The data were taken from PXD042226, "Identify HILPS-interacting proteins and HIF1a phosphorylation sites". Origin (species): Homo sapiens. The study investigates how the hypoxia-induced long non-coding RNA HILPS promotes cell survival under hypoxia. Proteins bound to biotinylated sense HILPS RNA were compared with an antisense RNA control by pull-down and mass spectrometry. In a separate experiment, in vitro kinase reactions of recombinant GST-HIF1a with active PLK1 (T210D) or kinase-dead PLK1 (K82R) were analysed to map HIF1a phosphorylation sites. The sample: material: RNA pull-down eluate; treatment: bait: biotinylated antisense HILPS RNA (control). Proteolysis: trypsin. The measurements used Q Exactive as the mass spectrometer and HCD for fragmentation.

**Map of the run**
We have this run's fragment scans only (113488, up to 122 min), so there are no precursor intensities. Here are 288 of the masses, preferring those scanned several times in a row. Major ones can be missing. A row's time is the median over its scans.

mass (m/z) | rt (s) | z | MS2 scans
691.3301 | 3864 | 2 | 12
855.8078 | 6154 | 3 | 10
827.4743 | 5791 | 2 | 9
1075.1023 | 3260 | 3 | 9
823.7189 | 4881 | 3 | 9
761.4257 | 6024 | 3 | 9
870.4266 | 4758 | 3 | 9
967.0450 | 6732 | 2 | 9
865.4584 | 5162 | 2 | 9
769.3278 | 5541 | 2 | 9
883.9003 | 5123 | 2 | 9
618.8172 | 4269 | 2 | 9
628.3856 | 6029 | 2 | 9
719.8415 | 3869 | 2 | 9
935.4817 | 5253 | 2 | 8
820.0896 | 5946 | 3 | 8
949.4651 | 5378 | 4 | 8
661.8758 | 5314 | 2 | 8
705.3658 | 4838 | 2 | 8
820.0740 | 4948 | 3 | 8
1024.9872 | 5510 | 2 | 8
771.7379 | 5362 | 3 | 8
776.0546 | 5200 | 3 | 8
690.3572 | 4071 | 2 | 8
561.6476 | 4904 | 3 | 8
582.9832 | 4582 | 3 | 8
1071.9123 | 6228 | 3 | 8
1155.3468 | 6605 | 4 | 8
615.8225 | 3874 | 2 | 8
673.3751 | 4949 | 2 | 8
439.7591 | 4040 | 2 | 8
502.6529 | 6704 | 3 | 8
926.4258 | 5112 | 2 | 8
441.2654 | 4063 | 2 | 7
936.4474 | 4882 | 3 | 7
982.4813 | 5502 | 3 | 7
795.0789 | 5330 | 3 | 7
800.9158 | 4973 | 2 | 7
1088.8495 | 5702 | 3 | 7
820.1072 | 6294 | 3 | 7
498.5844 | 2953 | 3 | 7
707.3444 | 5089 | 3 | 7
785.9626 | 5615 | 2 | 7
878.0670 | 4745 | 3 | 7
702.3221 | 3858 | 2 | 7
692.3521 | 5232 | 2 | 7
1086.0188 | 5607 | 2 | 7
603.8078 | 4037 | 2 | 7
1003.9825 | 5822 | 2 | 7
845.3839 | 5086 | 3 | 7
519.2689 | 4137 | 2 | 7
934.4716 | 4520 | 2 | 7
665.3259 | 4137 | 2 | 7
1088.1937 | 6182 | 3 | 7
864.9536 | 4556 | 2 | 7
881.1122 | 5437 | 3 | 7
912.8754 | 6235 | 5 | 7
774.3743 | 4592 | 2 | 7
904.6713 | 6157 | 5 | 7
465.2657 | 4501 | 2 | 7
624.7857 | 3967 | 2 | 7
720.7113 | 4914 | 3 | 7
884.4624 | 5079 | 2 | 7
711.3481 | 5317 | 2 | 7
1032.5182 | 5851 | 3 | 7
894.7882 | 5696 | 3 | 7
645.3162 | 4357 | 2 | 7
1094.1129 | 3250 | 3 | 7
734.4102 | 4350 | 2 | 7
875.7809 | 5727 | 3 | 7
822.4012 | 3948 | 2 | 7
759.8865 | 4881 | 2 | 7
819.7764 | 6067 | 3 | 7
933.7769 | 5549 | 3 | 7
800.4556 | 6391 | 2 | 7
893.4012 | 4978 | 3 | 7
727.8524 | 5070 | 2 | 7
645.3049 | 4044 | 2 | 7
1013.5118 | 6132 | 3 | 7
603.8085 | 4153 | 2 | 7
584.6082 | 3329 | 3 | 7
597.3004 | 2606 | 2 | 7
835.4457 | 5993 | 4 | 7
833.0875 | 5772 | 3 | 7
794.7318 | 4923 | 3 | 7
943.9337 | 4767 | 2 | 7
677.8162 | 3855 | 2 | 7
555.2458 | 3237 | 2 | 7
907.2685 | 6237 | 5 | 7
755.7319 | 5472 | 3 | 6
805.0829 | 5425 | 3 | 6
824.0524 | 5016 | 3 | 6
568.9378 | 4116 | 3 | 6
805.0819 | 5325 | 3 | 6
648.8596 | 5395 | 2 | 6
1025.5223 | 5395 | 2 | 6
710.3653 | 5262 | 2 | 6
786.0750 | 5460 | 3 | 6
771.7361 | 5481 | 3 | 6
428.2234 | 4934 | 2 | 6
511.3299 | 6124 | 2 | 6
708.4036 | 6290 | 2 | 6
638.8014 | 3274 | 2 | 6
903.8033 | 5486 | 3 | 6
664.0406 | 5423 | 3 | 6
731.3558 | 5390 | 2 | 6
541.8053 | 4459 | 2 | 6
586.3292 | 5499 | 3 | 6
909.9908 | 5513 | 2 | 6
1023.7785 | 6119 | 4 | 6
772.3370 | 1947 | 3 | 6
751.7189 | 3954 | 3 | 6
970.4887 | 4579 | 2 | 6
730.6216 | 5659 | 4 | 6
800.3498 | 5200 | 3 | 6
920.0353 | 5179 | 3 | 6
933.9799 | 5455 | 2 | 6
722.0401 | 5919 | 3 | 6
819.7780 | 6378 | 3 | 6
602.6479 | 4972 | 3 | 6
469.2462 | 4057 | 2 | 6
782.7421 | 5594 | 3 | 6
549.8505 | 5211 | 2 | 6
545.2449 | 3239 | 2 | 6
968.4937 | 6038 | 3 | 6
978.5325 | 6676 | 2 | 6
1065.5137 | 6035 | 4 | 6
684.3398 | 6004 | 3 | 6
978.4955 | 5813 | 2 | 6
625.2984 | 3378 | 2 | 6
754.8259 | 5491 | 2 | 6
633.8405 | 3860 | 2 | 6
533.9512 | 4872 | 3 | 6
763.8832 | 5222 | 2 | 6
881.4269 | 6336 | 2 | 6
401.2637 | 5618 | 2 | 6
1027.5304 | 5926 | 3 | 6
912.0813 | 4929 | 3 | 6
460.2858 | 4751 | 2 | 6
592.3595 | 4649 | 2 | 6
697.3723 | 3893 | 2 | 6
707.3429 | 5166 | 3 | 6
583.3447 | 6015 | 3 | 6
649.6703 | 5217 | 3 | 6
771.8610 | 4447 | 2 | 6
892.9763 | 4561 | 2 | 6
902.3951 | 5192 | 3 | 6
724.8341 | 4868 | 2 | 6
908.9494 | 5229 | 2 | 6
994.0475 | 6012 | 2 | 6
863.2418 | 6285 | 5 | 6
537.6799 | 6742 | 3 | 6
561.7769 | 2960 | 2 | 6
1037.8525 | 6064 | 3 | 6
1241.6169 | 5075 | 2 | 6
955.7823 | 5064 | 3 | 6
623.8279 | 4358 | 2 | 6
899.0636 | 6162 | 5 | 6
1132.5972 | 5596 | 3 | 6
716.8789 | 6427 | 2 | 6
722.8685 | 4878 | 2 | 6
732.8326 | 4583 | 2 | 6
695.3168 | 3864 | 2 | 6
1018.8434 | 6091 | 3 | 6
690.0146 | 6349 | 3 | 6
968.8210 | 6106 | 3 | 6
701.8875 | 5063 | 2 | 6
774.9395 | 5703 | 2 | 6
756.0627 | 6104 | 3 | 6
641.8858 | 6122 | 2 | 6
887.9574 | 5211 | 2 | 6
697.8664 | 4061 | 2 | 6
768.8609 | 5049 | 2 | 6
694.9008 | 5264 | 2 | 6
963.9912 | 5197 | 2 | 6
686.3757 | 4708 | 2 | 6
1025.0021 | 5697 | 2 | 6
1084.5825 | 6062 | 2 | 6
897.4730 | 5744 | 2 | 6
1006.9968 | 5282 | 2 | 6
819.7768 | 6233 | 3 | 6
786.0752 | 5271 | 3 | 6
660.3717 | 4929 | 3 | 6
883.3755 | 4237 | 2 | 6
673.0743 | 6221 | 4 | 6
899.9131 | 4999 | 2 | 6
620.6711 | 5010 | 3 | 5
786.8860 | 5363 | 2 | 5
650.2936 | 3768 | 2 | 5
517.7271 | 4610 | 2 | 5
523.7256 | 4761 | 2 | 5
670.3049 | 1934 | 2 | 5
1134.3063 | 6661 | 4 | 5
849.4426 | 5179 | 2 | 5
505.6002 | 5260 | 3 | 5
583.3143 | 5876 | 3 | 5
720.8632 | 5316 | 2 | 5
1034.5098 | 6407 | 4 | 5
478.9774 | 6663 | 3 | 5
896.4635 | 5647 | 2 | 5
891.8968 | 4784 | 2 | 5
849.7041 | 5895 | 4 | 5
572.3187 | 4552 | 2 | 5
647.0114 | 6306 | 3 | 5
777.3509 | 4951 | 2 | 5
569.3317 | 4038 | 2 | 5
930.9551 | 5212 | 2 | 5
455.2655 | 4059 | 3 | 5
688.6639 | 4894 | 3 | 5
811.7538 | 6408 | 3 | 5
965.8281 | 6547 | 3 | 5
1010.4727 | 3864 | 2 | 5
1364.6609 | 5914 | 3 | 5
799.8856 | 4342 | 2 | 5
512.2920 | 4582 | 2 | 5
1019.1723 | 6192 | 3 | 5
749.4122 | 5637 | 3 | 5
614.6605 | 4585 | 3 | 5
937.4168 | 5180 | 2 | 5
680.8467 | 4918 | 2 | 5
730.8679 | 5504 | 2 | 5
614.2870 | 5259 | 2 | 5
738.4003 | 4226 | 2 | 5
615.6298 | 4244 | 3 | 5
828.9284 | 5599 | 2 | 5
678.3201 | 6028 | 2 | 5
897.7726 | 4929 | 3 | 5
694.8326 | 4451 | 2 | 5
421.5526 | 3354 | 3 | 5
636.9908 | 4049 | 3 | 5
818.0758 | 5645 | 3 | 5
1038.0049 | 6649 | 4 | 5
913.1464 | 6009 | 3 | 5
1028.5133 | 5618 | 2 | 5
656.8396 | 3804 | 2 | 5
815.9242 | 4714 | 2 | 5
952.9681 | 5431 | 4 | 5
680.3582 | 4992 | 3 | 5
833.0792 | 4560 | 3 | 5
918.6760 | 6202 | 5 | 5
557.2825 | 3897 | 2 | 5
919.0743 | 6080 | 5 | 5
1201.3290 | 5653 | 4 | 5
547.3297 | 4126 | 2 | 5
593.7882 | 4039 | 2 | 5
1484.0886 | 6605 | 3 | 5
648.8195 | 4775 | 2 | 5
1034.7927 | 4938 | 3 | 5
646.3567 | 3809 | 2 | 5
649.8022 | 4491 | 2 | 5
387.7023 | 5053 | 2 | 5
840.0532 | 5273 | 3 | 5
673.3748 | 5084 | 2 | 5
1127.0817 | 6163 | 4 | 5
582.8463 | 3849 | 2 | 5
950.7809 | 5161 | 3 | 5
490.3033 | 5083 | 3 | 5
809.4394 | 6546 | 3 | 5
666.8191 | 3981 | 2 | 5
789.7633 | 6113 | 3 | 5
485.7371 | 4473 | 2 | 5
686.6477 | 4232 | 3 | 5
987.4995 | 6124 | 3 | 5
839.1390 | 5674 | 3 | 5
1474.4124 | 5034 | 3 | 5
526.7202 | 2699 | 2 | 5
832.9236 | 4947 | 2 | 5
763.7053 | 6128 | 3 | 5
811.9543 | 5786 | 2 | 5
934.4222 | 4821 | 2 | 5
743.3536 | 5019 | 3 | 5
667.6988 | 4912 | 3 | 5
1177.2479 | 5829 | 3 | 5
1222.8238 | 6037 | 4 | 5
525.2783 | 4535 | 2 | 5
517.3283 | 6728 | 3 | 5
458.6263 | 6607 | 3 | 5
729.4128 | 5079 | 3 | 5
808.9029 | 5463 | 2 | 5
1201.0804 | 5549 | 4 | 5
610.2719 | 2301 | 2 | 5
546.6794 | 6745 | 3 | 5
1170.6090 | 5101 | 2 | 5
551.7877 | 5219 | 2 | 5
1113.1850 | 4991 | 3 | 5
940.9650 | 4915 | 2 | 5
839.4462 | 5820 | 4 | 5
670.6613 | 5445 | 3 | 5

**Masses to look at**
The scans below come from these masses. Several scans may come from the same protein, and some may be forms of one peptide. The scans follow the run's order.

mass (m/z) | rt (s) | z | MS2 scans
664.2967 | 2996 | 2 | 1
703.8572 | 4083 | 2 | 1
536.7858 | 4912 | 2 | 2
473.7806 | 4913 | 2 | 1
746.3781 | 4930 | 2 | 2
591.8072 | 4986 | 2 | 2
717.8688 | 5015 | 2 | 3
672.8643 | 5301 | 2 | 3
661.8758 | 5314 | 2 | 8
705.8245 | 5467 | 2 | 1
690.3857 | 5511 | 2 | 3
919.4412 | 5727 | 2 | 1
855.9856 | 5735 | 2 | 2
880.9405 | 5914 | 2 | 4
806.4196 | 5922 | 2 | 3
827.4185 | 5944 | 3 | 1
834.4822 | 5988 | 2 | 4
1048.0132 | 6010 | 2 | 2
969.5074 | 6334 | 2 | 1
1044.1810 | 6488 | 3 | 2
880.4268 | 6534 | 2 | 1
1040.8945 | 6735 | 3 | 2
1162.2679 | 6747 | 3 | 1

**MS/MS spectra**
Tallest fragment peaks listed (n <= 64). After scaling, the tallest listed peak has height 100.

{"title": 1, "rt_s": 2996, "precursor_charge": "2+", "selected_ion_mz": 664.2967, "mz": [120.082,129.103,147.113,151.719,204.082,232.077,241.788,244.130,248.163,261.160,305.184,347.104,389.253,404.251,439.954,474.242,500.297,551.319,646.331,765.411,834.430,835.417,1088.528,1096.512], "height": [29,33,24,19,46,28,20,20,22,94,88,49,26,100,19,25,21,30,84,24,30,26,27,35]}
Rank 1: C[Carbamidomethyl]ADFGMAADKNK, probability 0.99
From: Propionyl-CoA carboxylase beta chain, mitochondrial (PCCB, P05166)
Annotation: 120.082 immonium F, 129.103 y1-H2O, 147.113 y1, 204.082 a2, 232.077 b2, 244.130 y2-NH3, 261.160 y2, 347.104 b3, 389.253 y3, 834.430 y8, 1096.512 y10

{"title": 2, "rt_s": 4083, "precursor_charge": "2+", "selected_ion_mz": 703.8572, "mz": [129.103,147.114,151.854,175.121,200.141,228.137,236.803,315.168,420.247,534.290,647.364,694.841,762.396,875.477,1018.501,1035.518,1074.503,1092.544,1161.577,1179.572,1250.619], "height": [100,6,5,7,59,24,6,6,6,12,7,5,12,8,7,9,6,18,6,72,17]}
Rank 1: [Carbamidomethyl]-VASGC[Carbamidomethyl]LDINSSVK, probability 0.80
From: Propionyl-CoA carboxylase beta chain, mitochondrial (PCCB, P05166), if the peptide is right
Annotation: 129.103 a1, 147.114 y1, 200.141 a2, 228.137 b2, 315.168 b3, 420.247 y4, 534.290 y5, 647.364 y6, 694.841 prec-H2O²⁺, 762.396 y7, 875.477 y8, 1018.501 y9-NH3, 1035.518 y9, 1074.503 b10, 1092.544 y10, 1161.577 y11-H2O, 1179.572 y11, 1250.619 y12

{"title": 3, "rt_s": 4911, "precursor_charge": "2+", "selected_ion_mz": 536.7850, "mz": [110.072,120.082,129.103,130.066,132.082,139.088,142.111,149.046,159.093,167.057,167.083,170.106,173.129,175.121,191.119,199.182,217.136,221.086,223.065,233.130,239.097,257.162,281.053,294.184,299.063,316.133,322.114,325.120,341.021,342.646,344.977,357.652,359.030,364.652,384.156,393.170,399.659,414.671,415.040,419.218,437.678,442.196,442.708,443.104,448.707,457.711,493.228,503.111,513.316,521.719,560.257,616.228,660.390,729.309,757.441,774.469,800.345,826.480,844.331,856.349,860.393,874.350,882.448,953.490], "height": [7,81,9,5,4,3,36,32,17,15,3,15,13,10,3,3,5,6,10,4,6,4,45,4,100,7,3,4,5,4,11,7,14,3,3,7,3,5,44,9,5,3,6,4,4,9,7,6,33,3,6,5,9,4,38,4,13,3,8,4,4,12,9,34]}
Rank 1: FAN[Ammonia-loss]PFPAAVR, probability 0.35
From: Propionyl-CoA carboxylase beta chain, mitochondrial (PCCB, P05166), if the peptide is right
Annotation: 120.082 immonium F, 175.121 y1, 191.119 a2, 257.162 y5²⁺, 316.133 b3, 419.218 y8-NH3²⁺, 513.316 y5, 560.257 b5, 660.390 y6, 757.441 y7

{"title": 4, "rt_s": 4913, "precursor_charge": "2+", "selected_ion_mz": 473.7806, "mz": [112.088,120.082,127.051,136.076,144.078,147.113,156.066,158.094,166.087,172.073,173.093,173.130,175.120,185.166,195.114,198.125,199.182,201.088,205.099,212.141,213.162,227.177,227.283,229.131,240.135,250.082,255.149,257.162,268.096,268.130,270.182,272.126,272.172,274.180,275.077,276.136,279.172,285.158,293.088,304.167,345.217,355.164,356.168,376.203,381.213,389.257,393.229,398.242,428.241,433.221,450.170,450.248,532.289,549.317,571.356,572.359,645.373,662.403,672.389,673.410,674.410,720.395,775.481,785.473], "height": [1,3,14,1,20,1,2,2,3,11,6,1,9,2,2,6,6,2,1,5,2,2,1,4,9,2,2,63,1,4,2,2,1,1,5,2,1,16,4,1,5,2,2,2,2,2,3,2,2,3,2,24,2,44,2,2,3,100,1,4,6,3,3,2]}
Rank 1: [Carbamidomethyl]-NIIVGFAR, probability 0.85
From: Propionyl-CoA carboxylase beta chain, mitochondrial (PCCB, P05166)
Annotation: 112.088 immonium R-NH3, 120.082 immonium F, 144.078 a1, 158.094 y1-NH3, 172.073 b1, 175.120 y1, 185.166 IV-CO internal, 199.182 II-CO internal, 205.099 GF internal, 213.162 IV internal, 227.177 II internal, 229.131 y2-NH3, 257.162 a2, 268.130 b2-NH3, 270.182 IVG internal, 276.136 GFA internal, 285.158 b2, 304.167 VGF internal, 376.203 y3-NH3, 381.213 b3-NH3, 393.229 y3, 398.242 b3, 433.221 y4-NH3, 450.248 y4, 532.289 y5-NH3, 549.317 y5, 645.373 y6-NH3, 662.403 y6, 775.481 y7

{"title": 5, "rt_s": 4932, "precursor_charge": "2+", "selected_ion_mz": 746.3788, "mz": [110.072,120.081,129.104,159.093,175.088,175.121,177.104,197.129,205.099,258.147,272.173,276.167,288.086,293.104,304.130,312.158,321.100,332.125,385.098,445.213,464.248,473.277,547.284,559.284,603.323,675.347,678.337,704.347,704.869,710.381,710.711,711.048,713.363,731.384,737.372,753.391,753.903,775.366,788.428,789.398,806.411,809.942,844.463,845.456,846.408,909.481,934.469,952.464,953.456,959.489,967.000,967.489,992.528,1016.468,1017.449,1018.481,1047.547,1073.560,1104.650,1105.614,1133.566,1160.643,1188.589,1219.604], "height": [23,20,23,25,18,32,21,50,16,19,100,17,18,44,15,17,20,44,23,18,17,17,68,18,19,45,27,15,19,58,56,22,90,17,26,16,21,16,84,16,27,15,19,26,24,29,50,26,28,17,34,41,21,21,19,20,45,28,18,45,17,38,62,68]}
Rank 1: GFVDD[Carbamidomethyl]IIQPSSTR, probability 0.70
From: Propionyl-CoA carboxylase beta chain, mitochondrial (PCCB, P05166), if the peptide is right
Annotation: 120.081 immonium F, 175.121 y1, 177.104 a2, 205.099 b2, 276.167 y2, 547.284 y5, 675.347 y6, 737.372 prec-H2O²⁺, 788.428 y7, 1073.560 y9, 1188.589 y10

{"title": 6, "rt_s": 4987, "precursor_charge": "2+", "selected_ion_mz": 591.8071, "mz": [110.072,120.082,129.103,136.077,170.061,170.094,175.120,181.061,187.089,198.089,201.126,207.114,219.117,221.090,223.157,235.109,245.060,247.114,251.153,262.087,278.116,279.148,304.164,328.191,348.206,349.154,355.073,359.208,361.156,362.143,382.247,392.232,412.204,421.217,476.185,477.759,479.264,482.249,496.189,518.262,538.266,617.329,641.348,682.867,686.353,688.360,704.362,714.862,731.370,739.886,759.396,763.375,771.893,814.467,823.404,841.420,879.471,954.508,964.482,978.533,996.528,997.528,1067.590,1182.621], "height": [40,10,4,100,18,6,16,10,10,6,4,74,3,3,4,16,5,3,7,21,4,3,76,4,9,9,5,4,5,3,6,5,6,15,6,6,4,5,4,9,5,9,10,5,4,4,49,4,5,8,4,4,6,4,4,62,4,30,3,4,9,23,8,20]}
Rank 1: DIIHSVVDER, probability 0.90
From: Propionyl-CoA carboxylase beta chain, mitochondrial (PCCB, P05166)
Annotation: 110.072 immonium H, 175.120 y1, 201.126 a2, 223.157 IH-CO internal, 251.153 IH internal, 304.164 y2, 412.204 y7-H2O²⁺, 421.217 y7²⁺, 477.759 y8²⁺, 479.264 b4, 518.262 y4, 617.329 y5, 686.353 y6-H2O, 704.362 y6, 823.404 y7-H2O, 841.420 y7, 879.471 b8, 954.508 y8, 1067.590 y9, 1182.621 prec

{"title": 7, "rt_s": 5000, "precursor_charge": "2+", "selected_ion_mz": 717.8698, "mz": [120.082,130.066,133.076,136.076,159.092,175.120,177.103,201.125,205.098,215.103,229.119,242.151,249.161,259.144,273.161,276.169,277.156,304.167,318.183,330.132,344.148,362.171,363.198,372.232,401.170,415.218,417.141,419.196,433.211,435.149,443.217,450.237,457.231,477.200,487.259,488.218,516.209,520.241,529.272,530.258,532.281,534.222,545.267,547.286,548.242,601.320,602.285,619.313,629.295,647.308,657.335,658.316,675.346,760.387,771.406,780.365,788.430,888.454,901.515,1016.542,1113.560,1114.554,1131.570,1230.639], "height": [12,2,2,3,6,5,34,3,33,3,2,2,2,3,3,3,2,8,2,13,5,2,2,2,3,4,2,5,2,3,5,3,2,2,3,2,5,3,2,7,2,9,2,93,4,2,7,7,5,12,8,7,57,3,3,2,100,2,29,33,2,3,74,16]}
Rank 1: GFVDDIIQPSSTR, probability 0.99
From: Propionyl-CoA carboxylase beta chain, mitochondrial (PCCB, P05166)
Annotation: 120.082 immonium F, 175.120 y1, 177.103 a2, 201.125 DI-CO internal, 205.098 b2, 215.103 VD internal, 229.119 DI internal, 242.151 IQ internal, 259.144 y2-NH3, 276.169 y2, 304.167 b3, 330.132 VDD internal, 344.148 DDI internal, 362.171 FVD internal, 363.198 y3, 419.196 b4, 433.211 y4-NH3, 443.217 VDDI internal, 450.237 y4, 457.231 DDII internal, 477.200 FVDD internal, 516.209 b5-H2O, 529.272 y5-H2O, 530.258 y5-NH3, 534.222 b5, 547.286 y5, 619.313 a6, 629.295 b6-H2O, 647.308 b6, 657.335 y6-H2O, 658.316 y6-NH3, 675.346 y6, 760.387 b7, 771.406 y7-NH3, 788.430 y7, 888.454 b8, 901.515 y8, 1016.542 y9, 1113.560 y10-H2O, 1114.554 y10-NH3, 1131.570 y10, 1230.639 y11

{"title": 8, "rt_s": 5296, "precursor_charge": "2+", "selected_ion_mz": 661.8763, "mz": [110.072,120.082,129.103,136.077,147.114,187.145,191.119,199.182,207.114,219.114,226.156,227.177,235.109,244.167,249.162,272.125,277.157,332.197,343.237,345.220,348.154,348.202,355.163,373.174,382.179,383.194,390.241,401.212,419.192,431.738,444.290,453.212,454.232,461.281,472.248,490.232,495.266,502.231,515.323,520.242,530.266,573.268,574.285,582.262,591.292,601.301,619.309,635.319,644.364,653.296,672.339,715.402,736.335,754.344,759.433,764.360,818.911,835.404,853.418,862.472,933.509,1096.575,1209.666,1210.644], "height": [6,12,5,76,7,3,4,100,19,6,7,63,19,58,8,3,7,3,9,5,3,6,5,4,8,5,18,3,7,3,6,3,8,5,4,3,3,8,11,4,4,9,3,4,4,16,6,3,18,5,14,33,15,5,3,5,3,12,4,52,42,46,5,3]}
Rank 1: LLYAFAEATVPK, probability 0.99
From: Propionyl-CoA carboxylase beta chain, mitochondrial (PCCB, P05166)
Annotation: 120.082 immonium F, 129.103 y1-H2O, 136.077 immonium Y, 147.114 y1, 191.119 AF-CO internal, 199.182 a2, 207.114 YA-CO internal, 219.114 AF internal, 226.156 y2-H2O, 227.177 b2, 235.109 YA internal, 244.167 y2, 249.162 LY-CO internal, 272.125 AEA internal, 277.157 LY internal, 343.237 y3, 373.174 AEAT internal, 382.179 YAF internal, 390.241 b3, 419.192 AFAE internal, 431.738 y8²⁺, 444.290 y4, 461.281 b4, 495.266 LYAF internal, 515.323 y5, 644.364 y6, 715.402 y7, 862.472 y8, 933.509 y9, 1096.575 y10, 1209.666 y11

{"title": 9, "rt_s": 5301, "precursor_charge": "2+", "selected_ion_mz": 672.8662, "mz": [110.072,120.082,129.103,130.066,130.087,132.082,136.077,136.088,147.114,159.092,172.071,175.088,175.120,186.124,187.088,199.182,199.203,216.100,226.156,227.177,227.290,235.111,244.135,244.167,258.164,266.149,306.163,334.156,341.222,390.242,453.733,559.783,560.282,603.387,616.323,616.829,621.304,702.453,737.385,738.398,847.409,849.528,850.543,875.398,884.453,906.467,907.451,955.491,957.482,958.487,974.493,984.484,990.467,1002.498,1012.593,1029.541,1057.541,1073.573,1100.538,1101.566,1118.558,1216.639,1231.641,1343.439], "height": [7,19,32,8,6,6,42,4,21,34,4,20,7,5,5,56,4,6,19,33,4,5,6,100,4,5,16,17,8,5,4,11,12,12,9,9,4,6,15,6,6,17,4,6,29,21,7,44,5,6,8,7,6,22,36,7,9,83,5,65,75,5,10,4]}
Relative to scan 8, this peptide measures about 21.98 Da heavier. Recurring here: scan 8's b2, b3, y1 and y2. Moved by the same mass: that scan's y7 to 737.385, y8 to 884.453, y9 to 955.491, y10 to 1118.558, y11 to 1231.641.
Rank 1: LLYAFAEATVPK with a sodium ion in place of a proton (+21.982 Da); the site is not settled, probability 0.90
From: Propionyl-CoA carboxylase beta chain, mitochondrial (PCCB, P05166)
Annotation: 120.082 immonium F, 129.103 y1-H2O, 130.087 y1-NH3, 136.077 immonium Y, 147.114 y1, 199.182 a2, 226.156 y2-H2O, 227.177 b2, 235.111 YA internal, 244.167 y2, 390.242 b3, 559.783 y10²⁺, 560.282 y10²⁺+i, 616.323 y11²⁺, 616.829 y11²⁺+i, 737.385 y7, 884.453 y8, 955.491 y9, 984.484 b9-H2O, 1002.498 b9, 1073.573 a10, 1100.538 y10-H2O, 1101.566 b10, 1118.558 y10, 1231.641 y11

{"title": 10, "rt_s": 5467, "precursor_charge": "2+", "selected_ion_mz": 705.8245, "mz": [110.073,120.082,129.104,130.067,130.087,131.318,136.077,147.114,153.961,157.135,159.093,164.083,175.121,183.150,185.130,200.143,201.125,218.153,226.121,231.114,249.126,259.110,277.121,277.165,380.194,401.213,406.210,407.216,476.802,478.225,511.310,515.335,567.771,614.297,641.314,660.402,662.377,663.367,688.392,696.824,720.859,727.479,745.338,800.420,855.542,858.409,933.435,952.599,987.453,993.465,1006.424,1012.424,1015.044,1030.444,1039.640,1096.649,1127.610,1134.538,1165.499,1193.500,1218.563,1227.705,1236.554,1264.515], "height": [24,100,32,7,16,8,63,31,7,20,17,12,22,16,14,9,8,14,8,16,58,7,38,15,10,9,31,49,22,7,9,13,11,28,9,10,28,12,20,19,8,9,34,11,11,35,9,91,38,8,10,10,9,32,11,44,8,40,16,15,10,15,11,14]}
Rank 1: none found

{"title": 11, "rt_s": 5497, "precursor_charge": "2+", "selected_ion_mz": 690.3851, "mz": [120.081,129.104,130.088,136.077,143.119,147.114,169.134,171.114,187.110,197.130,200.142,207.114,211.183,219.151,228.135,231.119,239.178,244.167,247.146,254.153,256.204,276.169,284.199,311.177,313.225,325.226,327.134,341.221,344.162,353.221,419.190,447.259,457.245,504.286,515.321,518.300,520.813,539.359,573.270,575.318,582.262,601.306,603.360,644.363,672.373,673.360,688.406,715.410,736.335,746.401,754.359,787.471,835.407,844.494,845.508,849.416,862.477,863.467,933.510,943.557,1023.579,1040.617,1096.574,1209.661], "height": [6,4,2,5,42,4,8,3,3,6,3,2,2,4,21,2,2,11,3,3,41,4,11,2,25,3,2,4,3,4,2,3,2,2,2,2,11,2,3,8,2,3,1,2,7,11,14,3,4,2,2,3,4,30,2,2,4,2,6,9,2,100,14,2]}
Compared with scan 8, this peptide measures about 57.02 Da heavier. Shared peaks include scan 8's y2, y5, y6, y7, y8, y9, y10 and y11. Moved by the same mass: that scan's b2 to 284.199, b3 to 447.259, b4 to 518.300.
Rank 1: [Carbamidomethyl]-LLYAFAEATVPK, probability 0.90
From: Propionyl-CoA carboxylase beta chain, mitochondrial (PCCB, P05166)
Annotation: 120.081 immonium F, 129.104 y1-H2O, 130.088 y1-NH3, 136.077 immonium Y, 143.119 a1, 147.114 y1, 171.114 b1, 244.167 y2, 256.204 a2, 284.199 b2, 325.226 y3-H2O, 447.259 b3, 515.321 y5, 518.300 b4, 644.363 y6, 715.410 y7, 862.477 y8, 933.510 y9, 1096.574 y10, 1209.661 y11

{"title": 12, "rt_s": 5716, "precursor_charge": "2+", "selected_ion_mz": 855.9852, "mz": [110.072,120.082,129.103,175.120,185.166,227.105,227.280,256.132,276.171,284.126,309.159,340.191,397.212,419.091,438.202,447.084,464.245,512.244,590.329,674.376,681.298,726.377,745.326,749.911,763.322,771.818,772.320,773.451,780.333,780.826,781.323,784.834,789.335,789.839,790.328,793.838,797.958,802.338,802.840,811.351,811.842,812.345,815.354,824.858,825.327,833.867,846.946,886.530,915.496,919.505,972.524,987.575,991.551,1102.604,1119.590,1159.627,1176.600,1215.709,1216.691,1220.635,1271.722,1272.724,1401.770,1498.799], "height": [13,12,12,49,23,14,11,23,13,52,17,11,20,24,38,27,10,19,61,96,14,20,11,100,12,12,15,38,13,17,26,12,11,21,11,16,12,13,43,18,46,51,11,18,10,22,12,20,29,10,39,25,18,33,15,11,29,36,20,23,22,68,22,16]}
Rank 1: LVPE[Carbamidomethyl]LDTIVPLESTK, probability 0.55; or LVPELD[Carbamidomethyl]TIVPLESTK, probability 0.20
From: Propionyl-CoA carboxylase beta chain, mitochondrial (PCCB, P05166), if the peptide is right
Annotation (best match): 129.103 y1-H2O, 185.166 a2, 340.191 PLE internal, 397.212 PE[Carbamidomethyl]L internal, 464.245 y4, 674.376 y6, 749.911 y13²⁺, 773.451 y7, 886.530 y8, 987.575 y9, 1102.604 y10, 1215.709 y11, 1401.770 y12, 1498.799 y13

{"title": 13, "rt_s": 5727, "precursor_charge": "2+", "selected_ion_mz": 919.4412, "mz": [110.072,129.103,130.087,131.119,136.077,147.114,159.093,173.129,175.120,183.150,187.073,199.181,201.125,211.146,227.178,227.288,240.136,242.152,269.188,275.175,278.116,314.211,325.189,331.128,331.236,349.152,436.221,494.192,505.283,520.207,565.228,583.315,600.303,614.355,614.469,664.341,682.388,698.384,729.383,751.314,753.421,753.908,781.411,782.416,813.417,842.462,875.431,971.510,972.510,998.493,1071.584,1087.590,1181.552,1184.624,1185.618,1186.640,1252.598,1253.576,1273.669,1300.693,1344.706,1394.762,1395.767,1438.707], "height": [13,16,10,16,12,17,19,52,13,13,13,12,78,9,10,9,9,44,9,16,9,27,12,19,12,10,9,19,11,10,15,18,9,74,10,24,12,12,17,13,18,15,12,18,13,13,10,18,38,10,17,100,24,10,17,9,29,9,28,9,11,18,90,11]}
Rank 1: DTNYAWPTAEIAVMGAK, probability 0.85
From: Propionyl-CoA carboxylase beta chain, mitochondrial (PCCB, P05166)
Annotation: 129.103 y1-H2O, 130.087 y1-NH3, 136.077 immonium Y, 147.114 y1, 159.093 immonium W, 201.125 y2-NH3, 275.175 y3, 331.128 b3, 349.152 NYA internal, 494.192 b4, 505.283 y5, 565.228 b5, 583.315 PTAEIA internal, 664.341 y13-NH3²⁺, 751.314 b6, 1087.590 y11, 1273.669 y12, 1344.706 y13

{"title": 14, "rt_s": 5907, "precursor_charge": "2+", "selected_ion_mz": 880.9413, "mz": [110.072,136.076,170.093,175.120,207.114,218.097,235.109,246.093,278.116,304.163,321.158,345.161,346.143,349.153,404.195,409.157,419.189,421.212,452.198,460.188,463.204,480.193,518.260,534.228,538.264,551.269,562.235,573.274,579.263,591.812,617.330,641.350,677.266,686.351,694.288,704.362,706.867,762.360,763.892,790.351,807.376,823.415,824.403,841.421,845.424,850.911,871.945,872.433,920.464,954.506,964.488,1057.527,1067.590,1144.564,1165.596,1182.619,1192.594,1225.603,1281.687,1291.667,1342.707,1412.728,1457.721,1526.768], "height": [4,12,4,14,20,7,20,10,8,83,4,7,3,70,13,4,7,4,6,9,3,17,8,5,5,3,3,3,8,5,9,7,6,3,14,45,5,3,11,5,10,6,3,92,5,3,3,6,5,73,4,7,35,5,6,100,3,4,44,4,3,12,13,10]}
Compared with scan 6, this peptide measures about 578.27 Da heavier. Recurring here: that scan's y2, y4, y5, y6, y7, y7²⁺, y8 and y9. Moved by the same mass: that scan's b4 to 1057.527 (b9 here), b8 to 1457.721 (b13 here).
Rank 1: AYNMVDIIHSVVDER, probability 0.99
From: Propionyl-CoA carboxylase beta chain, mitochondrial (PCCB, P05166)
Annotation: 110.072 immonium H, 136.076 immonium Y, 175.120 y1, 207.114 a2, 218.097 NM-CO internal, 235.109 b2, 246.093 NM internal, 278.116 YN internal, 304.163 y2, 321.158 a3, 345.161 NMV internal, 346.143 MVD internal, 349.153 b3, 409.157 YNM internal, 419.189 y3, 421.212 y7²⁺, 452.198 a4, 460.188 NMVD internal, 480.193 b4, 518.260 y4, 551.269 a5, 562.235 b5-NH3, 579.263 b5, 591.812 y10²⁺, 617.330 y5, 641.350 y11²⁺, 677.266 b6-NH3, 686.351 y6-H2O, 694.288 b6, 704.362 y6, 706.867 y12²⁺, 763.892 y13²⁺, 790.351 b7-NH3, 807.376 b7, 823.415 y7-H2O, 824.403 y7-NH3, 841.421 y7, 845.424 y14²⁺, 872.433 prec-NH3²⁺, 920.464 b8, 954.506 y8, 1057.527 b9, 1067.590 y9, 1165.596 y10-NH3, 1182.619 y10, 1225.603 b11-H2O, 1281.687 y11, 1412.728 y12, 1457.721 b13, 1526.768 y13

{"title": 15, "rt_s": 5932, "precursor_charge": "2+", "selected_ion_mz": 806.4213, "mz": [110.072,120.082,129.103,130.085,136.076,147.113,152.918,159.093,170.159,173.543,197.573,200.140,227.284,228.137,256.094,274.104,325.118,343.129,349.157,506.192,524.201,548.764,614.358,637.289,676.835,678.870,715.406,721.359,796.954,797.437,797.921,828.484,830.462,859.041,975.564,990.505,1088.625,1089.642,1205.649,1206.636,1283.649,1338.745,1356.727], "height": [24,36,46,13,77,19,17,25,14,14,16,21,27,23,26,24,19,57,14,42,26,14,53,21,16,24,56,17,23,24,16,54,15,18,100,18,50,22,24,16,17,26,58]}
Rank 1: [Carbamidomethyl]-DTSYLFITGPDVVK, probability 0.35; or D[Carbamidomethyl]TSYLFITGPDVVK, probability 0.35
From: Propionyl-CoA carboxylase beta chain, mitochondrial (PCCB, P05166), if the peptide is right
Annotation (best match): 120.082 immonium F, 129.103 y1-H2O, 130.085 y1-NH3, 136.076 immonium Y, 147.113 y1, 256.094 b2-H2O, 274.104 b2, 343.129 b3-H2O, 506.192 b4-H2O, 524.201 b4, 614.358 y6, 637.289 b5, 715.406 y7, 797.921 prec-NH3²⁺, 828.484 y8, 975.564 y9, 1088.625 y10, 1338.745 y12

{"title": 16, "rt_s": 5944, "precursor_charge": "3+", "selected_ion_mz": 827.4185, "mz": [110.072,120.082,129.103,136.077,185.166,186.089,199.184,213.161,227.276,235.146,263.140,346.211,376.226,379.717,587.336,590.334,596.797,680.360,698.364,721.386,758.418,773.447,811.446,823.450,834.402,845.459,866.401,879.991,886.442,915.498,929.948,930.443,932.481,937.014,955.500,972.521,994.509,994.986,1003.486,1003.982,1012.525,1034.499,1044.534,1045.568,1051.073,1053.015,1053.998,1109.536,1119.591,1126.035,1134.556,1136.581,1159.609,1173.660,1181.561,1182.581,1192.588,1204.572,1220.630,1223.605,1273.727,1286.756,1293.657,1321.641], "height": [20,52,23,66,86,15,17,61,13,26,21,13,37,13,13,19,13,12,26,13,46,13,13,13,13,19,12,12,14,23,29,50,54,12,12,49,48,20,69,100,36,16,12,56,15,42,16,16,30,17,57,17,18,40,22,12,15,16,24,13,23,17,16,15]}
Rank 1: LVYVFSQDFTVFGGSLSGAHAQK with a sodium ion in place of a proton (+21.982 Da) (unlocalised), probability 0.90
From: Propionyl-CoA carboxylase beta chain, mitochondrial (PCCB, P05166)
Annotation: 110.072 immonium H, 120.082 immonium F, 129.103 y1-H2O, 136.077 immonium Y, 185.166 a2, 213.161 b2, 235.146 VY-CO internal, 263.140 VY internal, 346.211 y3, 376.226 b3, 680.360 y14²⁺, 698.364 y7, 811.446 y8, 929.948 y18²⁺, 930.443 y18²⁺+i, 955.500 y10, 994.509 y11-H2O, 1003.486 y19²⁺, 1003.982 y19²⁺+i, 1012.525 y11, 1053.015 y20²⁺, 1126.035 y21-NH3²⁺, 1134.556 y21²⁺, 1204.572 b10-H2O

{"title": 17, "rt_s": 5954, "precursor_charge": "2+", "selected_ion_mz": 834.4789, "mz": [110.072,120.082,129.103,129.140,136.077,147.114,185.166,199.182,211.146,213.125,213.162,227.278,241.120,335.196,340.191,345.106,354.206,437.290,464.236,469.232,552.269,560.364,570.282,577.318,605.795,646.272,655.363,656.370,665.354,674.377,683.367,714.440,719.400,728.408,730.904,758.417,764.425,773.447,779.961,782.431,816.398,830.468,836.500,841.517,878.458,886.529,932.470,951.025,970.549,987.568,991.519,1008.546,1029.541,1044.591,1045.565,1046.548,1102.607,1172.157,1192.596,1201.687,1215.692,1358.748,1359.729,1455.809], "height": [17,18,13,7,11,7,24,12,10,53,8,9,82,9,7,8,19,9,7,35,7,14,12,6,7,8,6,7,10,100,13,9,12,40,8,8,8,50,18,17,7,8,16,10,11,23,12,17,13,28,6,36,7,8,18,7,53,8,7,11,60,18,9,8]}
Rank 1: LVPE[Methyl]LDTIVPLESTK, probability 0.90
From: Propionyl-CoA carboxylase beta chain, mitochondrial (PCCB, P05166)
Annotation: 129.103 y1-H2O, 147.114 y1, 185.166 a2, 211.146 PL internal, 213.125 PE[Methyl]-CO internal, 213.162 b2, 241.120 PE[Methyl] internal, 335.196 y3, 340.191 VPE[Methyl] internal, 354.206 PE[Methyl]L internal, 464.236 y4, 469.232 PE[Methyl]LD internal, 570.282 PE[Methyl]LDT internal, 577.318 y5, 656.370 y6-H2O, 674.377 y6, 683.367 PE[Methyl]LDTI internal, 719.400 y13-H2O²⁺, 728.408 y13²⁺, 764.425 b7-H2O, 773.447 y7, 782.431 b7, 886.529 y8, 970.549 y9-NH3, 987.568 y9, 1102.607 y10, 1215.692 y11, 1358.748 y12, 1455.809 y13

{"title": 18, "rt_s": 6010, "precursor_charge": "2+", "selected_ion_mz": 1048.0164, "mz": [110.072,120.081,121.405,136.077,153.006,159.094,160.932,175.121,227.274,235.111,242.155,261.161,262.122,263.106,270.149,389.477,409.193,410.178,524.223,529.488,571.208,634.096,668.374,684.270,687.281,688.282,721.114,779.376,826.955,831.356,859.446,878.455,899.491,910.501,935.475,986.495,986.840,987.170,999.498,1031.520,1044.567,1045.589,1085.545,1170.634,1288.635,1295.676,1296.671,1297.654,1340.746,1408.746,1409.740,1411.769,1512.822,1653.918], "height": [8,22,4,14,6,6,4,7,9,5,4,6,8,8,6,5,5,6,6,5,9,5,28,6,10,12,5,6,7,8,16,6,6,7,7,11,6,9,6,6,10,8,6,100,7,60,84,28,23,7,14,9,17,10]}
Rank 1: DFFNYLPLSSQDPAPVRE, probability 0.90
From: Propionyl-CoA carboxylase beta chain, mitochondrial (PCCB, P05166)
Annotation: 120.081 immonium F, 136.077 immonium Y, 235.111 a2, 263.106 b2, 409.193 FFN internal, 410.178 b3, 524.223 b4, 668.374 y6, 687.281 b5, 1085.545 y10, 1295.676 y12, 1296.671 y12+i, 1408.746 y13

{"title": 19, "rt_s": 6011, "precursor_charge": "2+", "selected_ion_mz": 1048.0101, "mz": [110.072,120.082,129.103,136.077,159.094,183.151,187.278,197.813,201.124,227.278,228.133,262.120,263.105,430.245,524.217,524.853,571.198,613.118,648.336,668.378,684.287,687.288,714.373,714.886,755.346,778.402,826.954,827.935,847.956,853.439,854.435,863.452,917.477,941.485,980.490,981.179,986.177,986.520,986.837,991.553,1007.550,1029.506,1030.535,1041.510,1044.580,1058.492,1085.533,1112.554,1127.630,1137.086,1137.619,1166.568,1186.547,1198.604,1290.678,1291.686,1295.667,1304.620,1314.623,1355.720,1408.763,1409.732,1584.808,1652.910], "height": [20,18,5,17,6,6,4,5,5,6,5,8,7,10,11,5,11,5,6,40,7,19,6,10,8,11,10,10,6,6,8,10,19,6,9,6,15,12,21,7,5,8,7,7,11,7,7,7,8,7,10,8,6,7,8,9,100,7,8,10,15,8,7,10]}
Same precursor as scan 18 and at about the same time. The peaks in common include scan 18's b2, b4, b5, y6, y10, y12 and y13.
Rank 1: DFFNYLPLSSQDPAPVRE, probability 0.90
From: Propionyl-CoA carboxylase beta chain, mitochondrial (PCCB, P05166)
Annotation: 120.082 immonium F, 136.077 immonium Y, 263.105 b2, 524.217 b4, 648.336 y12²⁺, 668.378 y6, 687.288 b5, 980.490 y9-H2O, 1085.533 y10, 1166.568 b10-H2O, 1198.604 y11, 1295.667 y12, 1408.763 y13

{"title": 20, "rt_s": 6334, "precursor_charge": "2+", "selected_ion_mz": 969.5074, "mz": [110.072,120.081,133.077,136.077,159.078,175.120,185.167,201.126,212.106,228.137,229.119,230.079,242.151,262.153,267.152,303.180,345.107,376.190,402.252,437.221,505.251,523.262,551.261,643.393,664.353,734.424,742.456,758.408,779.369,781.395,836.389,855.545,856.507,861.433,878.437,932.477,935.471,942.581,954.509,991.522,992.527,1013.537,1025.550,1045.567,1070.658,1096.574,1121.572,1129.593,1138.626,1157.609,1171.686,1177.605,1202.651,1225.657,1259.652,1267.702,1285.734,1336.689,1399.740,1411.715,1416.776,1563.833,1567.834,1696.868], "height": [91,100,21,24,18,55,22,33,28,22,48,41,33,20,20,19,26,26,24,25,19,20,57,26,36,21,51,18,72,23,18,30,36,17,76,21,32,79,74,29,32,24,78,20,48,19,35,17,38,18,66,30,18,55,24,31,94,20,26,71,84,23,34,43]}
Rank 1: IQEGVE[Carbamidomethyl]SLAGYADIFLR, probability 0.90
From: Propionyl-CoA carboxylase beta chain, mitochondrial (PCCB, P05166)
Annotation: 120.081 immonium F, 136.077 immonium Y, 175.120 y1, 242.151 b2, 376.190 DIF internal, 734.424 y6, 954.509 y8, 1025.550 y9, 1138.626 y10, 1225.657 y11, 1411.715 y12, 1567.834 y14, 1696.868 y15

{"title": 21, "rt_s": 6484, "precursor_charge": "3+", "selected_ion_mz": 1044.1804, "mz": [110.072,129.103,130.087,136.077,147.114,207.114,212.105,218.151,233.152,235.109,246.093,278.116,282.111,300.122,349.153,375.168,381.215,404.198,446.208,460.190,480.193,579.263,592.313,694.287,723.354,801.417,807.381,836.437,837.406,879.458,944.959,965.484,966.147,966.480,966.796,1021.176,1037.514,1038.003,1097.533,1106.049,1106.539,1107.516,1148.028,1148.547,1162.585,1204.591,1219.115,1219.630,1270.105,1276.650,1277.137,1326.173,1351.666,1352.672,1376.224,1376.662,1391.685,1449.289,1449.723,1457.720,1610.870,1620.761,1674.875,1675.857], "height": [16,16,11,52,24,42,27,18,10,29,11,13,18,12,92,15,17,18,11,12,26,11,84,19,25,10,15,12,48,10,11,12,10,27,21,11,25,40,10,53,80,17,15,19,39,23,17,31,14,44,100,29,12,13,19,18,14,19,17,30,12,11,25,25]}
Compared with scan 14, the neutral mass is about 1369.65 Da heavier. Recurring here: scan 14's b2, b3, b4, b5, b6, b7 and b13. Shifted by that mass, divided by the ion's charge: scan 14's y7²⁺ to 1106.049 (y18²⁺ here), y10²⁺ to 1276.650 (y21²⁺ here), y11²⁺ to 1326.173 (y22²⁺ here), y12²⁺ to 1391.685 (y23²⁺ here).
Rank 1: AYNMVDIIHSVVDEREFFEIMPNYAK, probability 0.99
From: Propionyl-CoA carboxylase beta chain, mitochondrial (PCCB, P05166)
Annotation: 110.072 immonium H, 129.103 y1-H2O, 130.087 y1-NH3, 136.077 immonium Y, 147.114 y1, 207.114 a2, 212.105 PN internal, 218.151 y2, 235.109 b2, 246.093 NM internal, 278.116 YN internal, 349.153 b3, 375.168 PNY internal, 381.215 y3, 446.208 PNYA internal, 460.190 NMVD internal, 480.193 b4, 579.263 b5, 592.313 y5, 694.287 b6, 723.354 y6, 807.381 b7, 836.437 y7, 837.406 y13²⁺, 965.484 y8, 966.147 y24³⁺, 966.480 y24³⁺+i, 1037.514 y17²⁺, 1097.533 y18-NH3²⁺, 1106.049 y18²⁺, 1162.585 y19²⁺, 1204.591 b20²⁺, 1219.115 y20²⁺, 1270.105 b21²⁺, 1276.650 y21²⁺, 1326.173 y22²⁺, 1391.685 y23²⁺, 1457.720 b13

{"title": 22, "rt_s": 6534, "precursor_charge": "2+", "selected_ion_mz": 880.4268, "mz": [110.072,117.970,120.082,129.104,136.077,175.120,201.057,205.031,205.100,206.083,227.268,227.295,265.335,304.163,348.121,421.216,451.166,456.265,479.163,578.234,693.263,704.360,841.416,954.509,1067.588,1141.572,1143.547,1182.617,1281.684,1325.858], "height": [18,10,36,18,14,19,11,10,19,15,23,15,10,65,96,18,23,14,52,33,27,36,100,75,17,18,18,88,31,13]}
Against scan 14, this peptide measures about 1.03 Da lighter. The peaks in common include scan 14's y2, y6, y7, y7²⁺, y8, y9, y10 and y11. Moved by the same mass: that scan's b4 to 479.163, b5 to 578.234, b6 to 693.263.
Rank 1: AYN[Ammonia-loss]M[Oxidation]VDIIHSVVDER, probability 0.70
From: Propionyl-CoA carboxylase beta chain, mitochondrial (PCCB, P05166), if the peptide is right
Annotation: 110.072 immonium H, 136.077 immonium Y, 175.120 y1, 304.163 y2, 421.216 y7²⁺, 451.166 a4, 479.163 b4, 578.234 b5, 693.263 b6, 704.360 y6, 841.416 y7, 954.509 y8, 1067.588 y9, 1182.617 y10, 1281.684 y11

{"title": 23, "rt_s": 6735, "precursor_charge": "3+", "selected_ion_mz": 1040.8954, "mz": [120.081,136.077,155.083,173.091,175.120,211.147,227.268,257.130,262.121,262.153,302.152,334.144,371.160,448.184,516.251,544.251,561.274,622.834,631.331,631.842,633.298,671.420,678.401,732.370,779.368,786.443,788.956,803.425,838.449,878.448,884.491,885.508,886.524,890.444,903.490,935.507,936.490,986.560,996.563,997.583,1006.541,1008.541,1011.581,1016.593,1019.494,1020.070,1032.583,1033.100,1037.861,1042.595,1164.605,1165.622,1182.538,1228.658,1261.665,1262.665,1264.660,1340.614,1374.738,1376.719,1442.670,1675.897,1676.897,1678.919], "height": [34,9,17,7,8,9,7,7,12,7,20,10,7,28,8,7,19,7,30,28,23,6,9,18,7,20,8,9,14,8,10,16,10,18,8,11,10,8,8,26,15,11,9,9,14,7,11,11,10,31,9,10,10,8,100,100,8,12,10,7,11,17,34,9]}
Rank 1: DAFNIPLITFVDVPGFLPGTAQEYGGIIR, probability 0.90
From: Propionyl-CoA carboxylase beta chain, mitochondrial (PCCB, P05166)
Annotation: 120.081 immonium F, 136.077 immonium Y, 175.120 y1, 302.152 PGF internal, 334.144 b3, 448.184 b4, 544.251 b5-NH3, 561.274 b5, 622.834 y12-NH3²⁺, 631.331 y12²⁺, 671.420 PLITFV internal, 678.401 y6, 838.449 y16²⁺, 884.491 b8, 935.507 y8, 936.490 y18-H2O²⁺, 1006.541 y9, 1164.605 y11, 1261.665 y12, 1262.665 y12+i, 1374.738 y13, 1675.897 y16, 1676.897 y16+i

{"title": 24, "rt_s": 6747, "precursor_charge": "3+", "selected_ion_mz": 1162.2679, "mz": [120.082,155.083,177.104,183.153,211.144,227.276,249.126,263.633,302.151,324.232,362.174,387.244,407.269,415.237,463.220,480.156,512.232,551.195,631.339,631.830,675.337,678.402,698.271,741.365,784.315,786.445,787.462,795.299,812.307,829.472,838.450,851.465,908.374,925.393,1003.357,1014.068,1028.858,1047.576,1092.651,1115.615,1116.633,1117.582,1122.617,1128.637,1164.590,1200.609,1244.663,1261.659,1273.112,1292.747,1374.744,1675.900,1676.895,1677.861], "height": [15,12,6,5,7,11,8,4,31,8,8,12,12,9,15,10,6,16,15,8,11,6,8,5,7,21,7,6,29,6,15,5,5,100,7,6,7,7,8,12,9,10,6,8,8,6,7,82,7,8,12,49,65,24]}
Rank 1: [Carbamidomethyl]-FC[Carbamidomethyl]DAFNIPLITFVDVPGFLPGTAQEYGGIIR, probability 0.30; or FC[Carbamidomethyl]D[Carbamidomethyl]AFNIPLITFVDVPGFLPGTAQEYGGIIR, probability 0.05
From: Propionyl-CoA carboxylase beta chain, mitochondrial (PCCB, P05166), if the peptide is right
Annotation (best match): 120.082 immonium F, 155.083 PG internal, 177.104 a1, 211.144 IP internal, 249.126 TF internal, 302.151 PGF internal, 324.232 IPL internal, 362.174 FVD internal, 415.237 PGFL internal, 463.220 TFVD internal, 480.156 b3, 551.195 b4, 631.339 y12²⁺, 678.402 y6, 698.271 b5, 784.315 a6, 812.307 b6, 838.450 y16²⁺, 908.374 b7-NH3, 925.393 b7, 1164.590 y11, 1261.659 y12, 1374.744 y13, 1675.900 y16, 1676.895 y16+i

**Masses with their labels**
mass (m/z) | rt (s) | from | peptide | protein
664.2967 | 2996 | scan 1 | C[Carbamidomethyl]ADFGMAADKNK | PCCB
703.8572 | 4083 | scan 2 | [Carbamidomethyl]-VASGC[Carbamidomethyl]LDINSSVK (uncertain) | PCCB, if the peptide is right
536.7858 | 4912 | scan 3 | FAN[Ammonia-loss]PFPAAVR (only a guess) | PCCB, if the peptide is right
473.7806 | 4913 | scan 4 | [Carbamidomethyl]-NIIVGFAR | PCCB
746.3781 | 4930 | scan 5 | GFVDD[Carbamidomethyl]IIQPSSTR (uncertain) | PCCB, if the peptide is right
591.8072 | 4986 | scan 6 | DIIHSVVDER | PCCB
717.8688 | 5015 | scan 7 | GFVDDIIQPSSTR | PCCB
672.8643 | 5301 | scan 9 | LLYAFAEATVPK + a sodium ion in place of a proton (+21.982 Da) (site open) | PCCB
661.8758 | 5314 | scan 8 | LLYAFAEATVPK | PCCB
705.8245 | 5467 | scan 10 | not assigned | -
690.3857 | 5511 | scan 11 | [Carbamidomethyl]-LLYAFAEATVPK | PCCB
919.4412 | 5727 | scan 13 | DTNYAWPTAEIAVMGAK | PCCB
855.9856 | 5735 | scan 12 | LVPE[Carbamidomethyl]LDTIVPLESTK (uncertain) | PCCB, if the peptide is right
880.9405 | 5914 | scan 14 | AYNMVDIIHSVVDER | PCCB
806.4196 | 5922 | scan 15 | [Carbamidomethyl]-DTSYLFITGPDVVK (only a guess) | PCCB, if the peptide is right
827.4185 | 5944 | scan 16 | LVYVFSQDFTVFGGSLSGAHAQK plus a sodium ion in place of a proton (+21.982 Da), site not determined | PCCB
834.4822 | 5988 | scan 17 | LVPE[Methyl]LDTIVPLESTK | PCCB
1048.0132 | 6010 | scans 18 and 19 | DFFNYLPLSSQDPAPVRE | PCCB
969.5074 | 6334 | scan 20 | IQEGVE[Carbamidomethyl]SLAGYADIFLR | PCCB
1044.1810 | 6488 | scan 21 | AYNMVDIIHSVVDEREFFEIMPNYAK | PCCB
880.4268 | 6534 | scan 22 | AYN[Ammonia-loss]M[Oxidation]VDIIHSVVDER (uncertain) | PCCB, if the peptide is right
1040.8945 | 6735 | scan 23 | DAFNIPLITFVDVPGFLPGTAQEYGGIIR | PCCB
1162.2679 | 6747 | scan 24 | [Carbamidomethyl]-FC[Carbamidomethyl]DAFNIPLITFVDVPGFLPGTAQEYGGIIR (only a guess) | PCCB, if the peptide is right

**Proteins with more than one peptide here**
- Scans 1, 4, 6, 7, 8, 9, 11, 13, 14, 16, 17, 18, 19, 20, 21 and 23: 13 peptides of Propionyl-CoA carboxylase beta chain, mitochondrial (PCCB, P05166). These scans cover residues 90-101, 118-140, 166-182, 273-290, 298-346, 382-410, 415-426, 450-466 and 500-512 of its 539 residues. Scans 2, 3, 5, 12, 15, 22 and 24 may belong here too.